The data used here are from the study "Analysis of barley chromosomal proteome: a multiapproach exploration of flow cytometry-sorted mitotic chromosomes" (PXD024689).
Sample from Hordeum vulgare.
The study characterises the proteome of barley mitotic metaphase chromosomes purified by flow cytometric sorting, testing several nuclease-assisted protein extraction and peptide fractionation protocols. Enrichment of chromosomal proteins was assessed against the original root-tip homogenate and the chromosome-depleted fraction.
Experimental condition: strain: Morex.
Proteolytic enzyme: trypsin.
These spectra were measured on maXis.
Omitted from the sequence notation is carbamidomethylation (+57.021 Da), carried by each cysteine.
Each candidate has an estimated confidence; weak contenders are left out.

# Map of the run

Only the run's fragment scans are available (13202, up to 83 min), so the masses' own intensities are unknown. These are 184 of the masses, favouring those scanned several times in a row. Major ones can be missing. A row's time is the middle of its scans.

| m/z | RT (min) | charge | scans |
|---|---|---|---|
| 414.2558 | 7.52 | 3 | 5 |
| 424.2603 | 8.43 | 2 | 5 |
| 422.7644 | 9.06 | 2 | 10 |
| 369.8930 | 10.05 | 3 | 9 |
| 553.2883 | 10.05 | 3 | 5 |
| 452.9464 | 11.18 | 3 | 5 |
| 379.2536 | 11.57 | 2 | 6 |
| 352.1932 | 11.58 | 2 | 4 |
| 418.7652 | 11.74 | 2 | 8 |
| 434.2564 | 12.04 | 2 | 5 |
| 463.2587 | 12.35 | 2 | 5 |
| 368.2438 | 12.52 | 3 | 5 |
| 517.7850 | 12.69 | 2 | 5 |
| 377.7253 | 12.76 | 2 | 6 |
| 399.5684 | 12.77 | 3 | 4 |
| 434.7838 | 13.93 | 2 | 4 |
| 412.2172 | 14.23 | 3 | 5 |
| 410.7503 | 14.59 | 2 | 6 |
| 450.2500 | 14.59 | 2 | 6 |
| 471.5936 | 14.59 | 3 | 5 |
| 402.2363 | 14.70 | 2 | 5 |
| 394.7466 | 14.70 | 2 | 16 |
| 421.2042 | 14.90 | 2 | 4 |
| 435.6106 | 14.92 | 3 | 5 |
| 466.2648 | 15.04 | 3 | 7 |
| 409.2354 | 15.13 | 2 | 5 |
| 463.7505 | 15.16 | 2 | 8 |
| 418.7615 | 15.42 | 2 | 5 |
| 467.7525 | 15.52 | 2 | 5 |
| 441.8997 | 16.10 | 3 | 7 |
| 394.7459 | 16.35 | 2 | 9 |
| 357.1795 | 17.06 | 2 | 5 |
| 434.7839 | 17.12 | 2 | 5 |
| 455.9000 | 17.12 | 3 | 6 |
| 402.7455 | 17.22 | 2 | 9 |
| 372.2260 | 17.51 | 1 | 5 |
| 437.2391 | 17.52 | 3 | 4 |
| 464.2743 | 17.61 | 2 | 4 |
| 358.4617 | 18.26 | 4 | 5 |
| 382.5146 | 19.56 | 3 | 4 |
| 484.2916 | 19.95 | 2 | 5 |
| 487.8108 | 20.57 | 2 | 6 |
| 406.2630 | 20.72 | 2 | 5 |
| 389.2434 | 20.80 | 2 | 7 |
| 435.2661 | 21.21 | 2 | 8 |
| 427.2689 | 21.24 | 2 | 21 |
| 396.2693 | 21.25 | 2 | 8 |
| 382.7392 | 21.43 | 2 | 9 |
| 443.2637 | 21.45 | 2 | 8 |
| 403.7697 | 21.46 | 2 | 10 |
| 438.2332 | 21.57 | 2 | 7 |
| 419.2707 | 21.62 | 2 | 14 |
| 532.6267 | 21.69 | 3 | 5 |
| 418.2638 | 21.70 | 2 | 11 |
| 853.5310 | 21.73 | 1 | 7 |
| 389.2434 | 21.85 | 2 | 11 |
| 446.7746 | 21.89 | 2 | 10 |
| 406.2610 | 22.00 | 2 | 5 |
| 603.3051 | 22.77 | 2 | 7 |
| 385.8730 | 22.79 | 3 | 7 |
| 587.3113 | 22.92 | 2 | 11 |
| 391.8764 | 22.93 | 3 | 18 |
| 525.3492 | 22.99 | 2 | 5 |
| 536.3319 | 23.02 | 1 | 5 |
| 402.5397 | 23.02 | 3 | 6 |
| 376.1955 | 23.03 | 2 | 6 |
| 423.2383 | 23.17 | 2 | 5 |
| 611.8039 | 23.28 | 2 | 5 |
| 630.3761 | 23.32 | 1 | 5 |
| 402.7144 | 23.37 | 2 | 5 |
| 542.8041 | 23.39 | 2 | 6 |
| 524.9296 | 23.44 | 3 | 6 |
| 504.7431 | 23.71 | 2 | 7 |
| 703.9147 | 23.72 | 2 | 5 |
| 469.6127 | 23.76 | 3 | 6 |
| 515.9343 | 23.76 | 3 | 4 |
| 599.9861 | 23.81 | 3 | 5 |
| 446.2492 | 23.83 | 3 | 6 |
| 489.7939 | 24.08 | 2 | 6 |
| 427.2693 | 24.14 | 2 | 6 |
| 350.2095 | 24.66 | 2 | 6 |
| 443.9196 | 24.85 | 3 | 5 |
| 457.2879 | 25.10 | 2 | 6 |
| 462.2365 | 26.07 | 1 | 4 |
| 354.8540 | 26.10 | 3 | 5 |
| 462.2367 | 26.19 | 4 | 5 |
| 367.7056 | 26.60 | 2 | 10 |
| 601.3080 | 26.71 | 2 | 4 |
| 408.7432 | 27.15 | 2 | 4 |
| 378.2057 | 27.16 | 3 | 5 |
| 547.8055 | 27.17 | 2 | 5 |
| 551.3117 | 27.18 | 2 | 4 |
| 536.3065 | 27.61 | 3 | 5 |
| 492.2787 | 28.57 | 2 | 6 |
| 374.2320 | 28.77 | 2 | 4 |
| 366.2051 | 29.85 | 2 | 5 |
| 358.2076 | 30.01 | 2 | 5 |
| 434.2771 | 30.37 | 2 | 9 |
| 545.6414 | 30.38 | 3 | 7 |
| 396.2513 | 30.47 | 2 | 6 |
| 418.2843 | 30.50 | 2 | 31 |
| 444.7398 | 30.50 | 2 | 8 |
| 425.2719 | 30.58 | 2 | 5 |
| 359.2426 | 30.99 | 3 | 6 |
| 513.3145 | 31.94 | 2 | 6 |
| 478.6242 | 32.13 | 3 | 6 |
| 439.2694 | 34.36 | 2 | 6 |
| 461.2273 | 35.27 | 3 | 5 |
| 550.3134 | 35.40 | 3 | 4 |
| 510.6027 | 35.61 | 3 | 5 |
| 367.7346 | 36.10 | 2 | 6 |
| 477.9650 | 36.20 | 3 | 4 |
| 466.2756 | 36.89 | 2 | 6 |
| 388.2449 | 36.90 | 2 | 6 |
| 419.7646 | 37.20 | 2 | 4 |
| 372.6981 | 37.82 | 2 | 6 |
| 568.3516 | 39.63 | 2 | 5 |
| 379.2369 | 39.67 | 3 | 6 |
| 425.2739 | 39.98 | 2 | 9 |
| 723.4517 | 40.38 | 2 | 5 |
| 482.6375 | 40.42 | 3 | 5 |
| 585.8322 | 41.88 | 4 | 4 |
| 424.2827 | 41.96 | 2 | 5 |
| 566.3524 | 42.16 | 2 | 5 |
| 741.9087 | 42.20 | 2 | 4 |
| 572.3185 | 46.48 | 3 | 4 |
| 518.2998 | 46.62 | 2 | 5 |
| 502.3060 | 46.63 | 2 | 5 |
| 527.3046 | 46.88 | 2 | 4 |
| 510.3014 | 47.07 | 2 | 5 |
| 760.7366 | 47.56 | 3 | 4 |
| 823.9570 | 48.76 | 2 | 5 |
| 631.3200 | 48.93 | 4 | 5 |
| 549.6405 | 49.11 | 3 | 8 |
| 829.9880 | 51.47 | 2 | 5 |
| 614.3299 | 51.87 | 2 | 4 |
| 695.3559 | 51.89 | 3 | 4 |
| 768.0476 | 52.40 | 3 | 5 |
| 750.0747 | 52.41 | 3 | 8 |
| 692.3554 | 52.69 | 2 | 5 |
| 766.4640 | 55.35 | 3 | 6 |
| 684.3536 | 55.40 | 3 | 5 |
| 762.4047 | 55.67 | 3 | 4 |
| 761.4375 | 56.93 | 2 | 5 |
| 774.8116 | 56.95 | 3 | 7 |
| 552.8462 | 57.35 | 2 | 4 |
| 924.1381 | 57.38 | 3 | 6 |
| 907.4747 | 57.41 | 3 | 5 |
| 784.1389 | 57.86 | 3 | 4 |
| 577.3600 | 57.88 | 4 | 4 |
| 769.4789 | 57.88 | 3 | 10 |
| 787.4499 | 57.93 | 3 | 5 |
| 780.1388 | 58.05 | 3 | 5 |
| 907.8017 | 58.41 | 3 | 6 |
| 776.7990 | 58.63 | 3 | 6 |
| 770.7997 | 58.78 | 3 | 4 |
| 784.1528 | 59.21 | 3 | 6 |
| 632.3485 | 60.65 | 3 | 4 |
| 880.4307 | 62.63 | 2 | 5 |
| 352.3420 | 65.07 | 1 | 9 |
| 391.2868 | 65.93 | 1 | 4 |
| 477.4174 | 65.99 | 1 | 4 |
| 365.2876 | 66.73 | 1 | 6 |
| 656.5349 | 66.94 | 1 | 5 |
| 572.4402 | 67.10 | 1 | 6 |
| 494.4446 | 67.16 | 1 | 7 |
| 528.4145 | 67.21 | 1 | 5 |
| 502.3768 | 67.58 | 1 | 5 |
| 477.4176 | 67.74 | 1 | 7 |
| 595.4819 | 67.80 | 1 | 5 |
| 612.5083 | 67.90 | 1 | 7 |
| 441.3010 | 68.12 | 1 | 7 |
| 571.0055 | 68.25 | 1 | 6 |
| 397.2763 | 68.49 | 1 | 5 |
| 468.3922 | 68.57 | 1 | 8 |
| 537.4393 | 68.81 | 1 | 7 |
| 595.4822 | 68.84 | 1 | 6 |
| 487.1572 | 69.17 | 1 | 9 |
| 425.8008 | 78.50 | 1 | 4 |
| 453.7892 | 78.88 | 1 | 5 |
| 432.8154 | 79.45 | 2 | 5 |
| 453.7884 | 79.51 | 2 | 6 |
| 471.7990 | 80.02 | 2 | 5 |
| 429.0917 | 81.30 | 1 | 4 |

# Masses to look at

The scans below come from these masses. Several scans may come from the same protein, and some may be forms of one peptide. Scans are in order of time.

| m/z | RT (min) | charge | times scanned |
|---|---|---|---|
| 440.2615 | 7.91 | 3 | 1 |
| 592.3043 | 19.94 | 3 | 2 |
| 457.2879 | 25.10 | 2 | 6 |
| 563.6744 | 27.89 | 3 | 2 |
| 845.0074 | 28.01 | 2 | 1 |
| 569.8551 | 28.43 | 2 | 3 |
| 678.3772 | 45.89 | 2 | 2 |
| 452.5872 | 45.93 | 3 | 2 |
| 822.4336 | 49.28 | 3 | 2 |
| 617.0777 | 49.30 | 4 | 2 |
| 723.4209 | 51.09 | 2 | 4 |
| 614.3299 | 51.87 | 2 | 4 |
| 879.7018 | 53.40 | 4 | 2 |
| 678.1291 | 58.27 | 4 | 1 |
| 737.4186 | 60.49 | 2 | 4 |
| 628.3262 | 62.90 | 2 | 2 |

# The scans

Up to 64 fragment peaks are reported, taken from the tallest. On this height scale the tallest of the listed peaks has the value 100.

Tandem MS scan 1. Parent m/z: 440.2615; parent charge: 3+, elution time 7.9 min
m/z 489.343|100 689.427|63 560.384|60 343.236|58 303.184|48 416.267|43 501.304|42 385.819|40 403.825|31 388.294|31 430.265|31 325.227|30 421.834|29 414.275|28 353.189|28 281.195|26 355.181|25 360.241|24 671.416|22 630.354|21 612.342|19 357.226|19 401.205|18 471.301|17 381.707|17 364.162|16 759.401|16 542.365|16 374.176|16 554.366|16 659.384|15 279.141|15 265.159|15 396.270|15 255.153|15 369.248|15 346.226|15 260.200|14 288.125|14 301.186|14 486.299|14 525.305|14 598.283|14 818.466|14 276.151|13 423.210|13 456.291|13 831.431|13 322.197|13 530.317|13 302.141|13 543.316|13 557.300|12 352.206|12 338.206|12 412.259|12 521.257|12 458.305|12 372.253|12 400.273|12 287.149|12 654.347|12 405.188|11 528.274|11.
What each peak is:
| m/z | ion |
|---|---|
| 260.200 | y2 |
| 325.227 | b3-H2O |
| 343.236 | b3 |
| 388.294 | y3 |
| 401.205 | int. LSAE |
| 412.259 | b4-H2O |
| 414.275 | int. ATKI |
| 430.265 | b4 |
| 489.343 | y4 |
| 501.304 | b5 |
| 542.365 | y5-H2O |
| 560.384 | y5 |
| 612.342 | b6-H2O |
| 630.354 | b6 |
| 671.416 | y6-H2O |
| 689.427 | y6 |
| 759.401 | b7 |
| 818.466 | y7 |
Peptide call: TKLSAEEATKIK (prob. 99%)

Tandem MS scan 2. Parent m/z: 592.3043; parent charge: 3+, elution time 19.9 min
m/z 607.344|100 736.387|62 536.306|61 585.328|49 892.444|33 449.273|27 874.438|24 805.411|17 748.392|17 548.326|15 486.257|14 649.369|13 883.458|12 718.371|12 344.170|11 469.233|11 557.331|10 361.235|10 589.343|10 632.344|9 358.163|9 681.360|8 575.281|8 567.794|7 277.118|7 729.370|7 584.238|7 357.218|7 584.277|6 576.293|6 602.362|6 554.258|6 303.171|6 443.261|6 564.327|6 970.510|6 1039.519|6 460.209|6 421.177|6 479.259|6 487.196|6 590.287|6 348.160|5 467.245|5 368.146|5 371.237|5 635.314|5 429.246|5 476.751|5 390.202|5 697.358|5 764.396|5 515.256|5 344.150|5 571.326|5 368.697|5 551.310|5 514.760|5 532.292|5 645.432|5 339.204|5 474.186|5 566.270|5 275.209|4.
What each peak is:
| m/z | ion |
|---|---|
| 275.209 | y2 |
| 277.118 | int. FE |
| 339.204 | b3-H2O |
| 344.150 | int. DEV |
| 348.160 | int. FEA |
| 357.218 | b3 |
| 358.163 | int. LDE |
| 368.697 | y7++ |
| 390.202 | int. SSSK |
| 421.177 | int. GSFE |
| 449.273 | y4 |
| 469.233 | b4-NH3 |
| 486.257 | b4 |
| 536.306 | y5 |
| 557.331 | a5 |
| 585.328 | b5 |
| 607.344 | y6 |
| 718.371 | y7-H2O |
| 736.387 | y7 |
| 748.392 | b6 |
| 805.411 | b7 |
| 874.438 | b8-H2O |
| 883.458 | y8 |
| 892.444 | b8 |
| 1039.519 | b9 |
Peptide call: KLDEVYGSFEASSSKK (prob. 99%)

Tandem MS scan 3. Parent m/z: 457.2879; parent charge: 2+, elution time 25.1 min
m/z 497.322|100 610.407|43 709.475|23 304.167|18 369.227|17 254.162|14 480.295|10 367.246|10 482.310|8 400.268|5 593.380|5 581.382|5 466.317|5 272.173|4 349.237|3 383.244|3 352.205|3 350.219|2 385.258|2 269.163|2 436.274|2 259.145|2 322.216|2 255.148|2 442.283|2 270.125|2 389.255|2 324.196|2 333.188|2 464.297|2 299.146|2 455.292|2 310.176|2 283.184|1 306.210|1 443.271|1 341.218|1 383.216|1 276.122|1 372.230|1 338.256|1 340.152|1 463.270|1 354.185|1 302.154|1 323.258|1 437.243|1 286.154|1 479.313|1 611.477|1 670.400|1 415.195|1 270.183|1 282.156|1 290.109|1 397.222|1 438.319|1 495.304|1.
What each peak is:
| m/z | ion |
|---|---|
| 254.162 | int. PR |
| 286.154 | b3-H2O |
| 304.167 | b3 |
| 367.246 | int. LPR |
| 383.244 | y3-NH3 |
| 400.268 | y3 |
| 464.297 | int. LPRP |
| 466.317 | int. VLPR |
| 479.313 | y4-H2O |
| 480.295 | y4-NH3 |
| 497.322 | y4 |
| 593.380 | y5-NH3 |
| 610.407 | y5 |
| 670.400 | b6 |
| 709.475 | y6 |
Peptide call: GFVLPRPK (prob. 99%)

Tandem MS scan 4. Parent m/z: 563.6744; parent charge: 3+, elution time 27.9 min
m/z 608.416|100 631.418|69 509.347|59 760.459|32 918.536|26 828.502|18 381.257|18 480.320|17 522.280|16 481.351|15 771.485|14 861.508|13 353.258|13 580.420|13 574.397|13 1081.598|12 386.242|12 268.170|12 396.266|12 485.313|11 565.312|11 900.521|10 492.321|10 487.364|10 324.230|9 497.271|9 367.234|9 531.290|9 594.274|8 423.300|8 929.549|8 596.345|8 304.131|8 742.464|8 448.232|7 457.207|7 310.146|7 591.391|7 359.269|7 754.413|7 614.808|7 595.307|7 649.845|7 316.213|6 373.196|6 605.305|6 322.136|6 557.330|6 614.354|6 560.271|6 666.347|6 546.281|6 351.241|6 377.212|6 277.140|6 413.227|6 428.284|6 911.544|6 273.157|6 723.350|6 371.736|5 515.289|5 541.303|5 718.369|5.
What each peak is:
| m/z | ion |
|---|---|
| 273.157 | int. GSK |
| 316.213 | y6++ |
| 324.230 | int. PLI |
| 359.269 | y3 |
| 371.736 | y7-H2O++ |
| 386.242 | b7++ |
| 396.266 | b4 |
| 423.300 | int. PLIV |
| 481.351 | a5 |
| 487.364 | y4 |
| 492.321 | b5-NH3 |
| 509.347 | b5 |
| 541.303 | y10++ |
| 574.397 | y5 |
| 580.420 | a6 |
| 591.391 | b6-NH3 |
| 608.416 | b6 |
| 631.418 | y6 |
| 760.459 | y7 |
| 771.485 | b7 |
| 828.502 | b8 |
| 861.508 | y8 |
| 900.521 | y9-H2O |
| 911.544 | b9-H2O |
| 918.536 | y9 |
| 929.549 | b9 |
| 1081.598 | y10 |
Peptide call: KGPLIVYGTEGSKIVK (prob. 99%)

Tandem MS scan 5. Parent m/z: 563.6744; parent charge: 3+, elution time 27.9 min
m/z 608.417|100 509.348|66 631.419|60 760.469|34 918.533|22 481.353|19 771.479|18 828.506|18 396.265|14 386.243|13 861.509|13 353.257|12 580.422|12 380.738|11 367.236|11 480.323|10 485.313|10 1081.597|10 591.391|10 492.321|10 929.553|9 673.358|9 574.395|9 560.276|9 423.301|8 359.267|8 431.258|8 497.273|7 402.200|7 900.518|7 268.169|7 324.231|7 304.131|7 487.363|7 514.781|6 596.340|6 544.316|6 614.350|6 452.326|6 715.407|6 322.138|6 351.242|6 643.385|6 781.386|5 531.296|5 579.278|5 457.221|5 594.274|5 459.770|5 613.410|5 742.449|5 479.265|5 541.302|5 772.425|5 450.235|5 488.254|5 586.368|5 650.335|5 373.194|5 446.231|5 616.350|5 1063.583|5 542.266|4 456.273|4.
Same precursor as scan 4 and at about the same time. The peaks in common include scan 4's y4, y5, y6, y7, y8, y9, y10 and y10++.
What each peak is:
| m/z | ion |
|---|---|
| 268.169 | int. GPL |
| 324.231 | int. PLI |
| 359.267 | y3 |
| 380.738 | y7++ |
| 386.243 | b7++ |
| 396.265 | b4 |
| 402.200 | int. EGSK |
| 423.301 | int. PLIV |
| 431.258 | y8++ |
| 456.273 | b9-H2O++ |
| 459.770 | y9++ |
| 481.353 | a5 |
| 487.363 | y4 |
| 492.321 | b5-NH3 |
| 509.348 | b5 |
| 541.302 | y10++ |
| 574.395 | y5 |
| 580.422 | a6 |
| 586.368 | int. PLIVY |
| 591.391 | b6-NH3 |
| 608.417 | b6 |
| 613.410 | y6-H2O |
| 631.419 | y6 |
| 643.385 | int. PLIVYG |
| 742.449 | y7-H2O |
| 760.469 | y7 |
| 771.479 | b7 |
| 828.506 | b8 |
| 861.509 | y8 |
| 900.518 | y9-H2O |
| 918.533 | y9 |
| 929.553 | b9 |
| 1063.583 | y10-H2O |
| 1081.597 | y10 |
Peptide call: KGPLIVYGTEGSKIVK (prob. 99%)

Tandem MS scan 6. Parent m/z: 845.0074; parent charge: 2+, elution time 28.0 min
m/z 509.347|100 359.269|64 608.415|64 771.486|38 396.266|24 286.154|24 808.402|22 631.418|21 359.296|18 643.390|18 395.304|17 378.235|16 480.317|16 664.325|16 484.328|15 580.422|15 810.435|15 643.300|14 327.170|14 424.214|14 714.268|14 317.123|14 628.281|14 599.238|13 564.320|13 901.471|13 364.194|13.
The same neutral mass as scan 4, at another charge and at about the same time. Recurring here: that scan's b4, b5, b6, b7, y3 and y6.
What each peak is:
| m/z | ion |
|---|---|
| 359.269 | y3 |
| 396.266 | b4 |
| 509.347 | b5 |
| 580.422 | a6 |
| 608.415 | b6 |
| 631.418 | y6 |
| 643.390 | int. PLIVYG |
| 771.486 | b7 |
Peptide call: KGPLIVYGTEGSKIVK (prob. 90%)

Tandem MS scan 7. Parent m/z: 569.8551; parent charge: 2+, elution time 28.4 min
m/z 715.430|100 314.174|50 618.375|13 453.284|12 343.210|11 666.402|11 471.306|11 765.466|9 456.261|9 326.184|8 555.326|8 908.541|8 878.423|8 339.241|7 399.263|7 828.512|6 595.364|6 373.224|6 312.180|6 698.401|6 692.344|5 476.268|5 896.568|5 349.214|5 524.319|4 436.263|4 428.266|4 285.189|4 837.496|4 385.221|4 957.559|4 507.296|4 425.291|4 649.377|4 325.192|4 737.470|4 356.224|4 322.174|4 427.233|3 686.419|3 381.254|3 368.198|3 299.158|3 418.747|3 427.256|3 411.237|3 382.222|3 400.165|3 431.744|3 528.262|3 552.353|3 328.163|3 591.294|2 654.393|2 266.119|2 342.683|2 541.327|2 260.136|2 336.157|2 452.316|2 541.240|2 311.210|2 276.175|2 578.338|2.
What each peak is: none
Peptide call: no confident match

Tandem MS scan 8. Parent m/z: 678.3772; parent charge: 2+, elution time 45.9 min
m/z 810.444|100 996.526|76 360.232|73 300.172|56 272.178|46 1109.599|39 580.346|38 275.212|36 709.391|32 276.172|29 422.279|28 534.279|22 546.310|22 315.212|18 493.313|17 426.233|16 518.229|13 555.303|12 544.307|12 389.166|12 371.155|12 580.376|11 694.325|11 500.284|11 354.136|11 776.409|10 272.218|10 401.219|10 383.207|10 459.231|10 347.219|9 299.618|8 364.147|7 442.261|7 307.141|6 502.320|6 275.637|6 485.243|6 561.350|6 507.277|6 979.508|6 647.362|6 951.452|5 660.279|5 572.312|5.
What each peak is:
| m/z | ion |
|---|---|
| 272.178 | int. IW-CO |
| 275.212 | y2 |
| 276.172 | int. FK |
| 300.172 | int. IW |
| 360.232 | b3 |
| 383.207 | int. IWT-H2O |
| 389.166 | int. TESA |
| 401.219 | int. IWT |
| 422.279 | y3 |
| 493.313 | y4 |
| 546.310 | b4 |
| 555.303 | y9++ |
| 580.346 | y5 |
| 647.362 | b5 |
| 709.391 | y6 |
| 776.409 | b6 |
| 810.444 | y7 |
| 979.508 | y8-NH3 |
| 996.526 | y8 |
| 1109.599 | y9 |
Peptide call: FVIWTESAFKK (prob. 99%)

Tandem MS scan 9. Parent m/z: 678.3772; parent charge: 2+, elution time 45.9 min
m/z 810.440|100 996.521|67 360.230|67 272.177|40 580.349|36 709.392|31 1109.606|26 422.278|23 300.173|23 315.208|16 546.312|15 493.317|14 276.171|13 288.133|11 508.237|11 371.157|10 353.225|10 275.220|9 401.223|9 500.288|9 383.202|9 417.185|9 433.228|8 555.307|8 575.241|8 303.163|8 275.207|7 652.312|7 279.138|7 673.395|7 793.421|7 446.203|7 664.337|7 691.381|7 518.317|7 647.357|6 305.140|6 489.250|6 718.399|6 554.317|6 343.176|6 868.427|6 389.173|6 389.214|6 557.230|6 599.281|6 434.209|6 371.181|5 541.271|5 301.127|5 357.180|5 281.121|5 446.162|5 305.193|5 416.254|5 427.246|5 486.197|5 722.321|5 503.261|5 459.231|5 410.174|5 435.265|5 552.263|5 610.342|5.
Same precursor as scan 8 and at about the same time. Shared peaks include that scan's y3, y4, y5, y6, y7, y8, y9 and y9++.
What each peak is:
| m/z | ion |
|---|---|
| 272.177 | int. IW-CO |
| 275.207 | y2 |
| 276.171 | int. FK |
| 300.173 | int. IW |
| 360.230 | b3 |
| 401.223 | int. IWT |
| 422.278 | y3 |
| 493.317 | y4 |
| 500.288 | int. VIWT |
| 518.317 | a4 |
| 546.312 | b4 |
| 555.307 | y9++ |
| 580.349 | y5 |
| 647.357 | b5 |
| 691.381 | y6-H2O |
| 709.392 | y6 |
| 793.421 | y7-NH3 |
| 810.440 | y7 |
| 996.521 | y8 |
| 1109.606 | y9 |
Peptide call: FVIWTESAFKK (prob. 99%)

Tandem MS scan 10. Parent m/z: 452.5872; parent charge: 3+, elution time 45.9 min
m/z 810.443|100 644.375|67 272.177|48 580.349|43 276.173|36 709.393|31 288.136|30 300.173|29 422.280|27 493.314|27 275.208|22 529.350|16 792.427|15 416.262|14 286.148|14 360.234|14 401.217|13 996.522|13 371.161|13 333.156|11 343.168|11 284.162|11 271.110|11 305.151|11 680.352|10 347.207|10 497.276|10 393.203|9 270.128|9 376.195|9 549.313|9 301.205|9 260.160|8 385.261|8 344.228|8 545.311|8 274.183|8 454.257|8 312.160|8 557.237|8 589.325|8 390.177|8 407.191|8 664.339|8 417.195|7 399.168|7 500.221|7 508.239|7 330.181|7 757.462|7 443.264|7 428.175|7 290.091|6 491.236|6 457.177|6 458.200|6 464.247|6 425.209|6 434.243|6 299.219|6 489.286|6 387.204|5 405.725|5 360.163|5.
Same neutral mass as scan 8, at another charge and at about the same time. Recurring here: that scan's b3, y2, y3, y4, y5, y6, y7 and y8.
What each peak is:
| m/z | ion |
|---|---|
| 275.208 | y2 |
| 360.234 | b3 |
| 405.725 | y7++ |
| 422.280 | y3 |
| 434.243 | int. SAFK |
| 493.314 | y4 |
| 580.349 | y5 |
| 709.393 | y6 |
| 792.427 | y7-H2O |
| 810.443 | y7 |
| 996.522 | y8 |
Peptide call: FVIWTESAFKK (prob. 99%)

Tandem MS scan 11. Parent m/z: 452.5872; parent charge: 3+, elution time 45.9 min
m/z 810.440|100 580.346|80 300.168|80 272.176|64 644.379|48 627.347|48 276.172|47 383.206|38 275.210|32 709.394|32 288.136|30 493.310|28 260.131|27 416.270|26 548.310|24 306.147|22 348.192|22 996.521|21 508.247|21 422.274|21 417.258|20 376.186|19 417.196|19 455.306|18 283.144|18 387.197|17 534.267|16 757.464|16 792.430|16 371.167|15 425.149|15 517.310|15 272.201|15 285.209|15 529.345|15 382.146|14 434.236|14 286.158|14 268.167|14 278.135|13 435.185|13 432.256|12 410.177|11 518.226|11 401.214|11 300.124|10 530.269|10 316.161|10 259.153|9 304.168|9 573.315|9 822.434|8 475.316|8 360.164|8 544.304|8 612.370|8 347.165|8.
The same precursor as scan 10 and at about the same time. Shared peaks include that scan's y2, y3, y4, y5, y6, y7 and y8.
What each peak is:
| m/z | ion |
|---|---|
| 275.210 | y2 |
| 288.136 | int. SAF-H2O |
| 306.147 | int. SAF |
| 422.274 | y3 |
| 493.310 | y4 |
| 580.346 | y5 |
| 709.394 | y6 |
| 792.430 | y7-H2O |
| 810.440 | y7 |
| 996.521 | y8 |
Peptide call: FVIWTESAFKK (prob. 99%)

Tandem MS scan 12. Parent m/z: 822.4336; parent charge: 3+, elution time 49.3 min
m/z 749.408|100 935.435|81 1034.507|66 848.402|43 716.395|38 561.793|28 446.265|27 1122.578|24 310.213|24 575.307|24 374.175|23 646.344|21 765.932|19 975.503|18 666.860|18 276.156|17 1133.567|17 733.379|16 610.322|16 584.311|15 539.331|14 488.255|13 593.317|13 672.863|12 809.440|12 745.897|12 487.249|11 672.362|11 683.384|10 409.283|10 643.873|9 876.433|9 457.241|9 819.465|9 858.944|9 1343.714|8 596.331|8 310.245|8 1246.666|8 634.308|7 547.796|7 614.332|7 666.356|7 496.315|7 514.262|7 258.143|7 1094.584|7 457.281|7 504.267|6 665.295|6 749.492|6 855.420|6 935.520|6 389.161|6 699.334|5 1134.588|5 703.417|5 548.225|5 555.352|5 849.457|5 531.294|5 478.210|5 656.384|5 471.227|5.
What each peak is:
| m/z | ion |
|---|---|
| 258.143 | y2-H2O |
| 276.156 | y2 |
| 310.213 | int. PLV |
| 374.175 | int. PEF |
| 409.283 | int. PLVV |
| 446.265 | y4 |
| 457.281 | int. FPLV |
| 471.227 | int. PEFP |
| 488.255 | b9++ |
| 496.315 | int. PLVVS |
| 561.793 | b10++ |
| 575.307 | y5 |
| 584.311 | int. PEFPL |
| 593.317 | b5 |
| 610.322 | b11++ |
| 646.344 | y6 |
| 666.860 | b12++ |
| 672.362 | y13++ |
| 672.863 | y13++ M+1 |
| 683.384 | int. PEFPLV |
| 716.395 | b13++ |
| 733.379 | y7 |
| 745.897 | y14++ |
| 749.408 | b7 |
| 765.932 | b14++ |
| 809.440 | b15++ |
| 848.402 | y8 |
| 858.944 | y16++ |
| 935.435 | y9 |
| 975.503 | b9 |
| 1034.507 | y10 |
| 1094.584 | a10 |
| 1122.578 | b10 |
| 1133.567 | y11 |
| 1246.666 | y12 |
| 1343.714 | y13 |
Peptide call: GHRIEGVPEFPLVVSDSAEGIEK (prob. 99%)

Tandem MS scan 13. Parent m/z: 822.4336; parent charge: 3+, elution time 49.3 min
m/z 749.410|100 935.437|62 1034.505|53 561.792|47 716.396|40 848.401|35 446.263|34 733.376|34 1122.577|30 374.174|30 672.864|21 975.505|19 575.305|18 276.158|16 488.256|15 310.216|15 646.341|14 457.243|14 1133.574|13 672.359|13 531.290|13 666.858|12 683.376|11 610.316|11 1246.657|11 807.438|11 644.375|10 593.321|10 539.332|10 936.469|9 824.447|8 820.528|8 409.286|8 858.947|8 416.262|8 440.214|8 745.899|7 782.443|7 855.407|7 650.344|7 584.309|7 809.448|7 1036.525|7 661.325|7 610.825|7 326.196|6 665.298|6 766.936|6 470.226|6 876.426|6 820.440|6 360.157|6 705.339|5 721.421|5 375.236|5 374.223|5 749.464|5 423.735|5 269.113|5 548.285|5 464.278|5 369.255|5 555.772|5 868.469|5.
Same precursor as scan 12 and at about the same time. Shared peaks include scan 12's y8, y9, y10, y11, y12, y13++, y14++ and y16++.
What each peak is:
| m/z | ion |
|---|---|
| 276.158 | y2 |
| 310.216 | int. PLV |
| 374.174 | int. PEF |
| 409.286 | int. PLVV |
| 423.735 | b8++ |
| 446.263 | y4 |
| 464.278 | b4 |
| 488.256 | b9++ |
| 561.792 | b10++ |
| 575.305 | y5 |
| 584.309 | int. PEFPL |
| 593.321 | b5 |
| 610.316 | b11++ |
| 646.341 | y6 |
| 650.344 | b6 |
| 666.858 | b12++ |
| 672.359 | y13++ |
| 683.376 | int. PEFPLV |
| 716.396 | b13++ |
| 733.376 | y7 |
| 745.899 | y14++ |
| 749.410 | b7 |
| 809.448 | b15++ |
| 848.401 | y8 |
| 858.947 | y16++ |
| 935.437 | y9 |
| 975.505 | b9 |
| 1034.505 | y10 |
| 1122.577 | b10 |
| 1133.574 | y11 |
| 1246.657 | y12 |
Peptide call: GHRIEGVPEFPLVVSDSAEGIEK (prob. 99%)

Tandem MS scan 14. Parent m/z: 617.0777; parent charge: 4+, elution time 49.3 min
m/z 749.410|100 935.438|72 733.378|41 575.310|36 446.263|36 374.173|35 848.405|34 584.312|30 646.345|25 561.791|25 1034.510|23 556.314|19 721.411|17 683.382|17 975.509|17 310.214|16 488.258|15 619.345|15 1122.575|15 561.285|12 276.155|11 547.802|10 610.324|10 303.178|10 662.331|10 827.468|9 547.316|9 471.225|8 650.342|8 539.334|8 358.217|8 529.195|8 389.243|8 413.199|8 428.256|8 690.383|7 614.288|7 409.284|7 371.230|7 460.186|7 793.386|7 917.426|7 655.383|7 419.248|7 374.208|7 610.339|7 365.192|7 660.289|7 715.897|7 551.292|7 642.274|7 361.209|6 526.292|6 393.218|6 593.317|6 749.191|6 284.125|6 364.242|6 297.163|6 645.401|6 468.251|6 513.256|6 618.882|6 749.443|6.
The same neutral mass as scan 12, in a different charge state and at about the same time. Shared peaks include scan 12's y2, y4, y5, y6, y7, y8, y9 and y10.
What each peak is:
| m/z | ion |
|---|---|
| 276.155 | y2 |
| 297.163 | b5++ |
| 310.214 | int. PLV |
| 358.217 | int. FPL |
| 371.230 | y3-H2O |
| 374.173 | int. PEF |
| 389.243 | y3 |
| 409.284 | int. PLVV |
| 428.256 | y4-H2O |
| 446.263 | y4 |
| 471.225 | int. PEFP |
| 488.258 | b9++ |
| 561.791 | b10++ |
| 575.310 | y5 |
| 584.312 | int. PEFPL |
| 593.317 | b5 |
| 610.324 | b11++ |
| 646.345 | y6 |
| 650.342 | b6 |
| 683.382 | int. PEFPLV |
| 721.411 | a7 |
| 733.378 | y7 |
| 749.410 | b7 |
| 848.405 | y8 |
| 917.426 | y9-H2O |
| 935.438 | y9 |
| 975.509 | b9 |
| 1034.510 | y10 |
| 1122.575 | b10 |
Peptide call: GHRIEGVPEFPLVVSDSAEGIEK (prob. 99%)

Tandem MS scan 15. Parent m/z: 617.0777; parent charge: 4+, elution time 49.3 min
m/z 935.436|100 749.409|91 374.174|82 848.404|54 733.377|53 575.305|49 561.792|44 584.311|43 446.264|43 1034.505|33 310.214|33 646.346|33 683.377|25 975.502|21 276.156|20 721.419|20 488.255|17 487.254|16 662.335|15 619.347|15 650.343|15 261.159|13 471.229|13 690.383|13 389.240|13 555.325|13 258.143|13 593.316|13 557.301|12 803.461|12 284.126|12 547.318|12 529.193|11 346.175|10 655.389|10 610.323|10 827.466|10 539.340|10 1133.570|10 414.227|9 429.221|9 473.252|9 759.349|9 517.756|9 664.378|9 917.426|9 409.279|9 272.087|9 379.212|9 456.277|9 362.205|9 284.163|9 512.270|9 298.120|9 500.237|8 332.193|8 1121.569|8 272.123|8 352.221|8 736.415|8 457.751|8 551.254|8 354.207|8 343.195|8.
Same precursor as scan 14 and at about the same time. The peaks in common include that scan's y3, y4, y5, y6, y7, y8, y9 and y10.
What each peak is:
| m/z | ion |
|---|---|
| 258.143 | y2-H2O |
| 276.156 | y2 |
| 310.214 | int. PLV |
| 374.174 | int. PEF |
| 389.240 | y3 |
| 446.264 | y4 |
| 471.229 | int. PEFP |
| 487.254 | int. EFPL |
| 488.255 | b9++ |
| 517.756 | y10++ |
| 557.301 | y5-H2O |
| 561.792 | b10++ |
| 575.305 | y5 |
| 584.311 | int. PEFPL |
| 593.316 | b5 |
| 610.323 | b11++ |
| 646.346 | y6 |
| 650.343 | b6 |
| 683.377 | int. PEFPLV |
| 733.377 | y7 |
| 749.409 | b7 |
| 848.404 | y8 |
| 917.426 | y9-H2O |
| 935.436 | y9 |
| 975.502 | b9 |
| 1034.505 | y10 |
| 1133.570 | y11 |
Peptide call: GHRIEGVPEFPLVVSDSAEGIEK (prob. 99%)

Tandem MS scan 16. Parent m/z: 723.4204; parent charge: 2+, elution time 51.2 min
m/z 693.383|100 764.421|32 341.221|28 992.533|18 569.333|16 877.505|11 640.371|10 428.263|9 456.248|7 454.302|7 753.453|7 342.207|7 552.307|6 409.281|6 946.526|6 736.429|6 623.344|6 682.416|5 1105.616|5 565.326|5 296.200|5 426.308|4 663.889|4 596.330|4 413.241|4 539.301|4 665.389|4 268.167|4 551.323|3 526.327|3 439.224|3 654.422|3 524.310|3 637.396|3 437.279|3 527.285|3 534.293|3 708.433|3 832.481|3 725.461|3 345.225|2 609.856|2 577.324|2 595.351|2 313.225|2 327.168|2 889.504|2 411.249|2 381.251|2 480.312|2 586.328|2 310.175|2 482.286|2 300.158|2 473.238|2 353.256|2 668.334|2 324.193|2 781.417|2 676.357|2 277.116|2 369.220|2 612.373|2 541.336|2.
What each peak is:
| m/z | ion |
|---|---|
| 300.158 | int. DLA |
| 313.225 | a3 |
| 324.193 | b3-NH3 |
| 341.221 | b3 |
| 342.207 | int. LLD |
| 345.225 | y3 |
| 413.241 | int. LDLA |
| 426.308 | a4 |
| 437.279 | b4-NH3 |
| 454.302 | b4 |
| 456.248 | int. NLLD |
| 482.286 | y4 |
| 541.336 | a5 |
| 551.323 | b5-H2O |
| 552.307 | b5-NH3 |
| 569.333 | b5 |
| 596.330 | y6 |
| 609.856 | y12++ |
| 654.422 | a6 |
| 665.389 | b6-NH3 |
| 676.357 | y7-NH3 |
| 682.416 | b6 |
| 693.383 | y7 |
| 725.461 | a7 |
| 736.429 | b7-NH3 |
| 753.453 | b7 |
| 764.421 | y8 |
| 877.505 | y9 |
| 992.533 | y10 |
| 1105.616 | y11 |
Peptide call: LNLLDLAPGGHLGR (prob. 98%)

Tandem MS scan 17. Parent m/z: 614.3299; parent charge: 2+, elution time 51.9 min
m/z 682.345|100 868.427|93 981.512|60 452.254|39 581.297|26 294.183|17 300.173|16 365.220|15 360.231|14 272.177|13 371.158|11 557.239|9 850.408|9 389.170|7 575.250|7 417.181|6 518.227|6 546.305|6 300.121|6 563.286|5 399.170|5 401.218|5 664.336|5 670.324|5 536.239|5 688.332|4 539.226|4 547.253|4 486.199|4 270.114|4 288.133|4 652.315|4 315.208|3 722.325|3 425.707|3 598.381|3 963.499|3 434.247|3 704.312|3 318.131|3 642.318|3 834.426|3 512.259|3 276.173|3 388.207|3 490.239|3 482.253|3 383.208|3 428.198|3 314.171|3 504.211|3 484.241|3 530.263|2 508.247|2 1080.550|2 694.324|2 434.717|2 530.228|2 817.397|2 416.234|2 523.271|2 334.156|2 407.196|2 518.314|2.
Relative to scan 10, the neutral mass is about 128.09 Da lighter. Recurring here: that scan's b3. Shifted by that mass: that scan's y3 to 294.183 (y2 here), y4 to 365.220 (y3 here), y5 to 452.254 (y4 here), y6 to 581.297 (y5 here), y7 to 682.345 (y6 here).
What each peak is:
| m/z | ion |
|---|---|
| 272.177 | int. IW-CO |
| 276.173 | y2-H2O |
| 294.183 | y2 |
| 300.121 | int. TES-H2O |
| 300.173 | int. IW |
| 318.131 | int. TES |
| 360.231 | b3 |
| 365.220 | y3 |
| 389.170 | int. TESA |
| 399.170 | int. WTE-H2O |
| 417.181 | int. WTE |
| 425.707 | y7-H2O++ |
| 434.247 | y4-H2O |
| 434.717 | y7++ |
| 452.254 | y4 |
| 482.253 | y8-H2O++ |
| 504.211 | int. WTES |
| 530.263 | int. IWTE |
| 563.286 | y5-H2O |
| 581.297 | y5 |
| 664.336 | y6-H2O |
| 682.345 | y6 |
| 868.427 | y7 |
| 963.499 | y8-H2O |
| 981.512 | y8 |
Peptide call: FVIWTESAFK (prob. 99%)

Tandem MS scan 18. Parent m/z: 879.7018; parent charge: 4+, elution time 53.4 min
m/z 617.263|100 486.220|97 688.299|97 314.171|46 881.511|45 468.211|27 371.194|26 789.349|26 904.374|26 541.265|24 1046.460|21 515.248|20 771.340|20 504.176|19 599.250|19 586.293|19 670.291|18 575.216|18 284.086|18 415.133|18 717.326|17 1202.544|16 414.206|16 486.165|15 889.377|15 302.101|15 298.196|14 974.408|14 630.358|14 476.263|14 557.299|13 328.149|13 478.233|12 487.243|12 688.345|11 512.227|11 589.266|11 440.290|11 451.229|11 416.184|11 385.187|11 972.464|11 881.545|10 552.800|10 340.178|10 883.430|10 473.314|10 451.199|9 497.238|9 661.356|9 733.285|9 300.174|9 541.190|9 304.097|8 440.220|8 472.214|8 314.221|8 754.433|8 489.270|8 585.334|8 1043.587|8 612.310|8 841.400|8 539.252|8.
What each peak is:
| m/z | ion |
|---|---|
| 302.101 | int. EGD |
| 304.097 | int. GDM |
| 314.171 | b3 |
| 371.194 | b4 |
| 468.211 | b5-H2O |
| 486.220 | b5 |
| 589.266 | a6 |
| 599.250 | b6-H2O |
| 617.263 | b6 |
| 670.291 | b7-H2O |
| 688.299 | b7 |
| 754.433 | y6-H2O |
| 771.340 | b8-H2O |
| 789.349 | b8 |
| 904.374 | b9 |
| 1043.587 | y18++ |
| 1046.460 | b11 |
| 1202.544 | b13 |
Peptide call: ALEGDMATDAAGVPMPHVMTAPIRPDVITFVHR (prob. 90%)

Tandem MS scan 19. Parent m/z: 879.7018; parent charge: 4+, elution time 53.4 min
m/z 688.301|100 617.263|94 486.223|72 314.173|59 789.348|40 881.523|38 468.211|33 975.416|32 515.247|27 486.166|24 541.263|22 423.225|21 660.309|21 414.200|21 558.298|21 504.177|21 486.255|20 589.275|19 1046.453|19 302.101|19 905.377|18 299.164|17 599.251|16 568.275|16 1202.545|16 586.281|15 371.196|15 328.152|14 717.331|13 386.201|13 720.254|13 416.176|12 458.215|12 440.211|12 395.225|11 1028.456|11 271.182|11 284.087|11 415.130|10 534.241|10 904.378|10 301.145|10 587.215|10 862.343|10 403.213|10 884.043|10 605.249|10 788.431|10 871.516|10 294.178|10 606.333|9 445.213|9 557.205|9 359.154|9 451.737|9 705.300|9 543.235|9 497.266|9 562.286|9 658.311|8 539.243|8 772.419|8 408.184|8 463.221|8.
Same precursor as scan 18 and at about the same time. Recurring here: that scan's b4, b5, b6, b7, b8, b9, b11 and b13.
What each peak is:
| m/z | ion |
|---|---|
| 302.101 | int. EGD |
| 314.173 | b3 |
| 371.196 | b4 |
| 468.211 | b5-H2O |
| 486.223 | b5 |
| 562.286 | int. PMPHV |
| 599.251 | b6-H2O |
| 617.263 | b6 |
| 660.309 | a7 |
| 688.301 | b7 |
| 789.348 | b8 |
| 871.516 | y7 |
| 904.378 | b9 |
| 975.416 | b10 |
| 1046.453 | b11 |
| 1202.545 | b13 |
Peptide call: ALEGDMATDAAGVPMPHVMTAPIRPDVITFVHR (prob. 90%)

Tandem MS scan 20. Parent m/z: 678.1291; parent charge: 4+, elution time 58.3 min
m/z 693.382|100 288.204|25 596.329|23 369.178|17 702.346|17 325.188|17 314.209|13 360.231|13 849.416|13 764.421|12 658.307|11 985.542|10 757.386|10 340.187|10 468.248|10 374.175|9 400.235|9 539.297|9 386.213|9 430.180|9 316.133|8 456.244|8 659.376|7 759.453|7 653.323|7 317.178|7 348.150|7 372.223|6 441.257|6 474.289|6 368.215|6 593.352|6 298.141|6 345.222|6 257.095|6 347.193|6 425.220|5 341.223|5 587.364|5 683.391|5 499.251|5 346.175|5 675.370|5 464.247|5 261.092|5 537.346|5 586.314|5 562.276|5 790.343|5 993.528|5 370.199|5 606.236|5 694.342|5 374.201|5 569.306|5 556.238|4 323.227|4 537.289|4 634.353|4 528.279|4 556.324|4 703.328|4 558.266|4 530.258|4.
Relative to scan 16, this peptide measures about 1263.66 Da heavier. The peaks in common include scan 16's y3, y6, y7 and y8.
What each peak is:
| m/z | ion |
|---|---|
| 325.188 | b3 |
| 341.223 | int. LNL |
| 345.222 | y3 |
| 347.193 | y7++ |
| 369.178 | int. PGVD |
| 374.201 | y8-NH3++ |
| 456.244 | int. NLLD |
| 464.247 | b5-NH3 |
| 468.248 | int. PGVDV |
| 596.329 | y6 |
| 693.382 | y7 |
| 764.421 | y8 |
Peptide call: NLPGVDVANVERLNLLDLAPGGHLGR (prob. 60%)

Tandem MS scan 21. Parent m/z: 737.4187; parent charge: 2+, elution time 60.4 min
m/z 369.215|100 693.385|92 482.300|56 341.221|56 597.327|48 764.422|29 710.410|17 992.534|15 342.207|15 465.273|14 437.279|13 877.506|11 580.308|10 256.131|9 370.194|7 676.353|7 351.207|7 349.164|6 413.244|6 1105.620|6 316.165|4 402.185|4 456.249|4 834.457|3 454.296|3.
Against scan 16, this peptide measures about 28.00 Da heavier. The peaks in common include scan 16's y7, y8, y9 and y11. Shifted by that mass: that scan's b3 to 369.215, b4 to 482.300, b5 to 597.327, b6 to 710.410.
What each peak is:
| m/z | ion |
|---|---|
| 256.131 | b2 |
| 341.221 | a3 |
| 349.164 | int. PGGH |
| 351.207 | b3-H2O |
| 369.215 | b3 |
| 413.244 | int. LDLA |
| 456.249 | int. NLLD |
| 465.273 | b4-NH3 |
| 482.300 | b4 |
| 580.308 | b5-NH3 |
| 597.327 | b5 |
| 676.353 | y7-NH3 |
| 693.385 | y7 |
| 710.410 | b6 |
| 764.422 | y8 |
| 877.506 | y9 |
| 992.534 | b10 |
| 1105.620 | y11 |
Peptide call: [Formyl]-LNLLDLAPGGHLGR (prob. 90%)

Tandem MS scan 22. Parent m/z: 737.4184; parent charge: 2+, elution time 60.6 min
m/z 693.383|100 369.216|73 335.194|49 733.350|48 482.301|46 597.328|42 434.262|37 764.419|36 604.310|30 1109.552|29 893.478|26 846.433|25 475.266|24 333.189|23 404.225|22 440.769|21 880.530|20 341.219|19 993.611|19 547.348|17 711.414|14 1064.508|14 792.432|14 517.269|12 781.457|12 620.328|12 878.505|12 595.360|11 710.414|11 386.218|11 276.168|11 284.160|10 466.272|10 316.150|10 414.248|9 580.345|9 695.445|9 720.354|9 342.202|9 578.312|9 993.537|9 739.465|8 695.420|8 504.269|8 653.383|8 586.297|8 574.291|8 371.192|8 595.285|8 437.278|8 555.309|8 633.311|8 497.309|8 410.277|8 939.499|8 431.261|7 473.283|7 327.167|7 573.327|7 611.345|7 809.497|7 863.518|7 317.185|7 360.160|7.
What each peak is:
| m/z | ion |
|---|---|
| 341.219 | a3 |
| 342.202 | int. LLD |
| 369.216 | b3 |
| 482.301 | b4 |
| 597.328 | b5 |
| 693.383 | y7 |
| 710.414 | b6 |
| 764.419 | y8 |
| 781.457 | b7 |
| 878.505 | b8 |
Peptide call: [Formyl]-LNLLDLAPGGHLGR (prob. 40%)

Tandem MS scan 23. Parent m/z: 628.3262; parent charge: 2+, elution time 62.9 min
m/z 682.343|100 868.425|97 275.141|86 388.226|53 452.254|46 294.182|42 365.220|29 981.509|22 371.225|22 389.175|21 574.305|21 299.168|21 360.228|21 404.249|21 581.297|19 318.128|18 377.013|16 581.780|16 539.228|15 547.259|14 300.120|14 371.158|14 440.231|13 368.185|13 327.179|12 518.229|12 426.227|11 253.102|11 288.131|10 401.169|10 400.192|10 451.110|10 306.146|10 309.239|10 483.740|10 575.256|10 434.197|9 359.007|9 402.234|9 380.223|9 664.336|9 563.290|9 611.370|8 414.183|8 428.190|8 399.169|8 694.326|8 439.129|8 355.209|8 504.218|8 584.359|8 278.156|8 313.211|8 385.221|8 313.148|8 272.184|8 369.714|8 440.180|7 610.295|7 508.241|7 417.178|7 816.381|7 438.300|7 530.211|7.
Compared with scan 17, this peptide measures about 27.99 Da heavier. The peaks in common include scan 17's y2, y3, y4, y5, y6, y7 and y8. Shifted by that mass: that scan's b3 to 388.226.
What each peak is:
| m/z | ion |
|---|---|
| 275.141 | b2 |
| 294.182 | y2 |
| 306.146 | int. SAF |
| 360.228 | a3 |
| 365.220 | y3 |
| 388.226 | b3 |
| 399.169 | int. WTE-H2O |
| 417.178 | int. WTE |
| 452.254 | y4 |
| 563.290 | y5-H2O |
| 574.305 | b4 |
| 581.297 | y5 |
| 664.336 | y6-H2O |
| 682.343 | y6 |
| 868.425 | y7 |
| 981.509 | y8 |
Peptide call: [Formyl]-FVIWTESAFK (prob. 90%)

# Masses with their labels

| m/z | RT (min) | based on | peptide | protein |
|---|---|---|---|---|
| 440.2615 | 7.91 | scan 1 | TKLSAEEATKIK | a variant or close relative of Predicted protein (F2D4A4) |
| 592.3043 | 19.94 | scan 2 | KLDEVYGSFEASSSKK | Predicted protein (F2D4A4) |
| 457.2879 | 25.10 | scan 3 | GFVLPRPK | Predicted protein (F2D4A4) |
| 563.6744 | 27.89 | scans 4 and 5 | KGPLIVYGTEGSKIVK | Predicted protein (F2D4A4) |
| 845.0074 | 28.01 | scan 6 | KGPLIVYGTEGSKIVK | Predicted protein (F2D4A4) |
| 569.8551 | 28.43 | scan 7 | not assigned | - |
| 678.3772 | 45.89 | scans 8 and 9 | FVIWTESAFKK | Predicted protein (F2D4A4) |
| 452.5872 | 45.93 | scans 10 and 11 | FVIWTESAFKK | Predicted protein (F2D4A4) |
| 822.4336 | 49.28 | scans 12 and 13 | GHRIEGVPEFPLVVSDSAEGIEK | Predicted protein (F2D4A4) |
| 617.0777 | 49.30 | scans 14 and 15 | GHRIEGVPEFPLVVSDSAEGIEK | Predicted protein (F2D4A4) |
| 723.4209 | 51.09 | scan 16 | LNLLDLAPGGHLGR | Predicted protein (F2D4A4) |
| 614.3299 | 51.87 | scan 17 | FVIWTESAFK | Predicted protein (F2D4A4) |
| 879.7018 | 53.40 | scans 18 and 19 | ALEGDMATDAAGVPMPHVMTAPIRPDVITFVHR | Predicted protein (F2D4A4) |
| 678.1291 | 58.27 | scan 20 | NLPGVDVANVERLNLLDLAPGGHLGR (uncertain) | Predicted protein (F2D4A4), if the peptide is right |
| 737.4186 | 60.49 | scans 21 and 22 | [Formyl]-LNLLDLAPGGHLGR | Predicted protein (F2D4A4) |
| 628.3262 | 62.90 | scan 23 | [Formyl]-FVIWTESAFK | Predicted protein (F2D4A4) |

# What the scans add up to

- Scans 1, 2, 3, 4, 5, 6, 8, 9, 10, 11, 12, 13, 14, 15, 16, 17, 18, 19, 21 and 23: 9 peptides of Predicted protein (F2D4A4) or of its close relatives. Scans 20 and 22 may belong here too.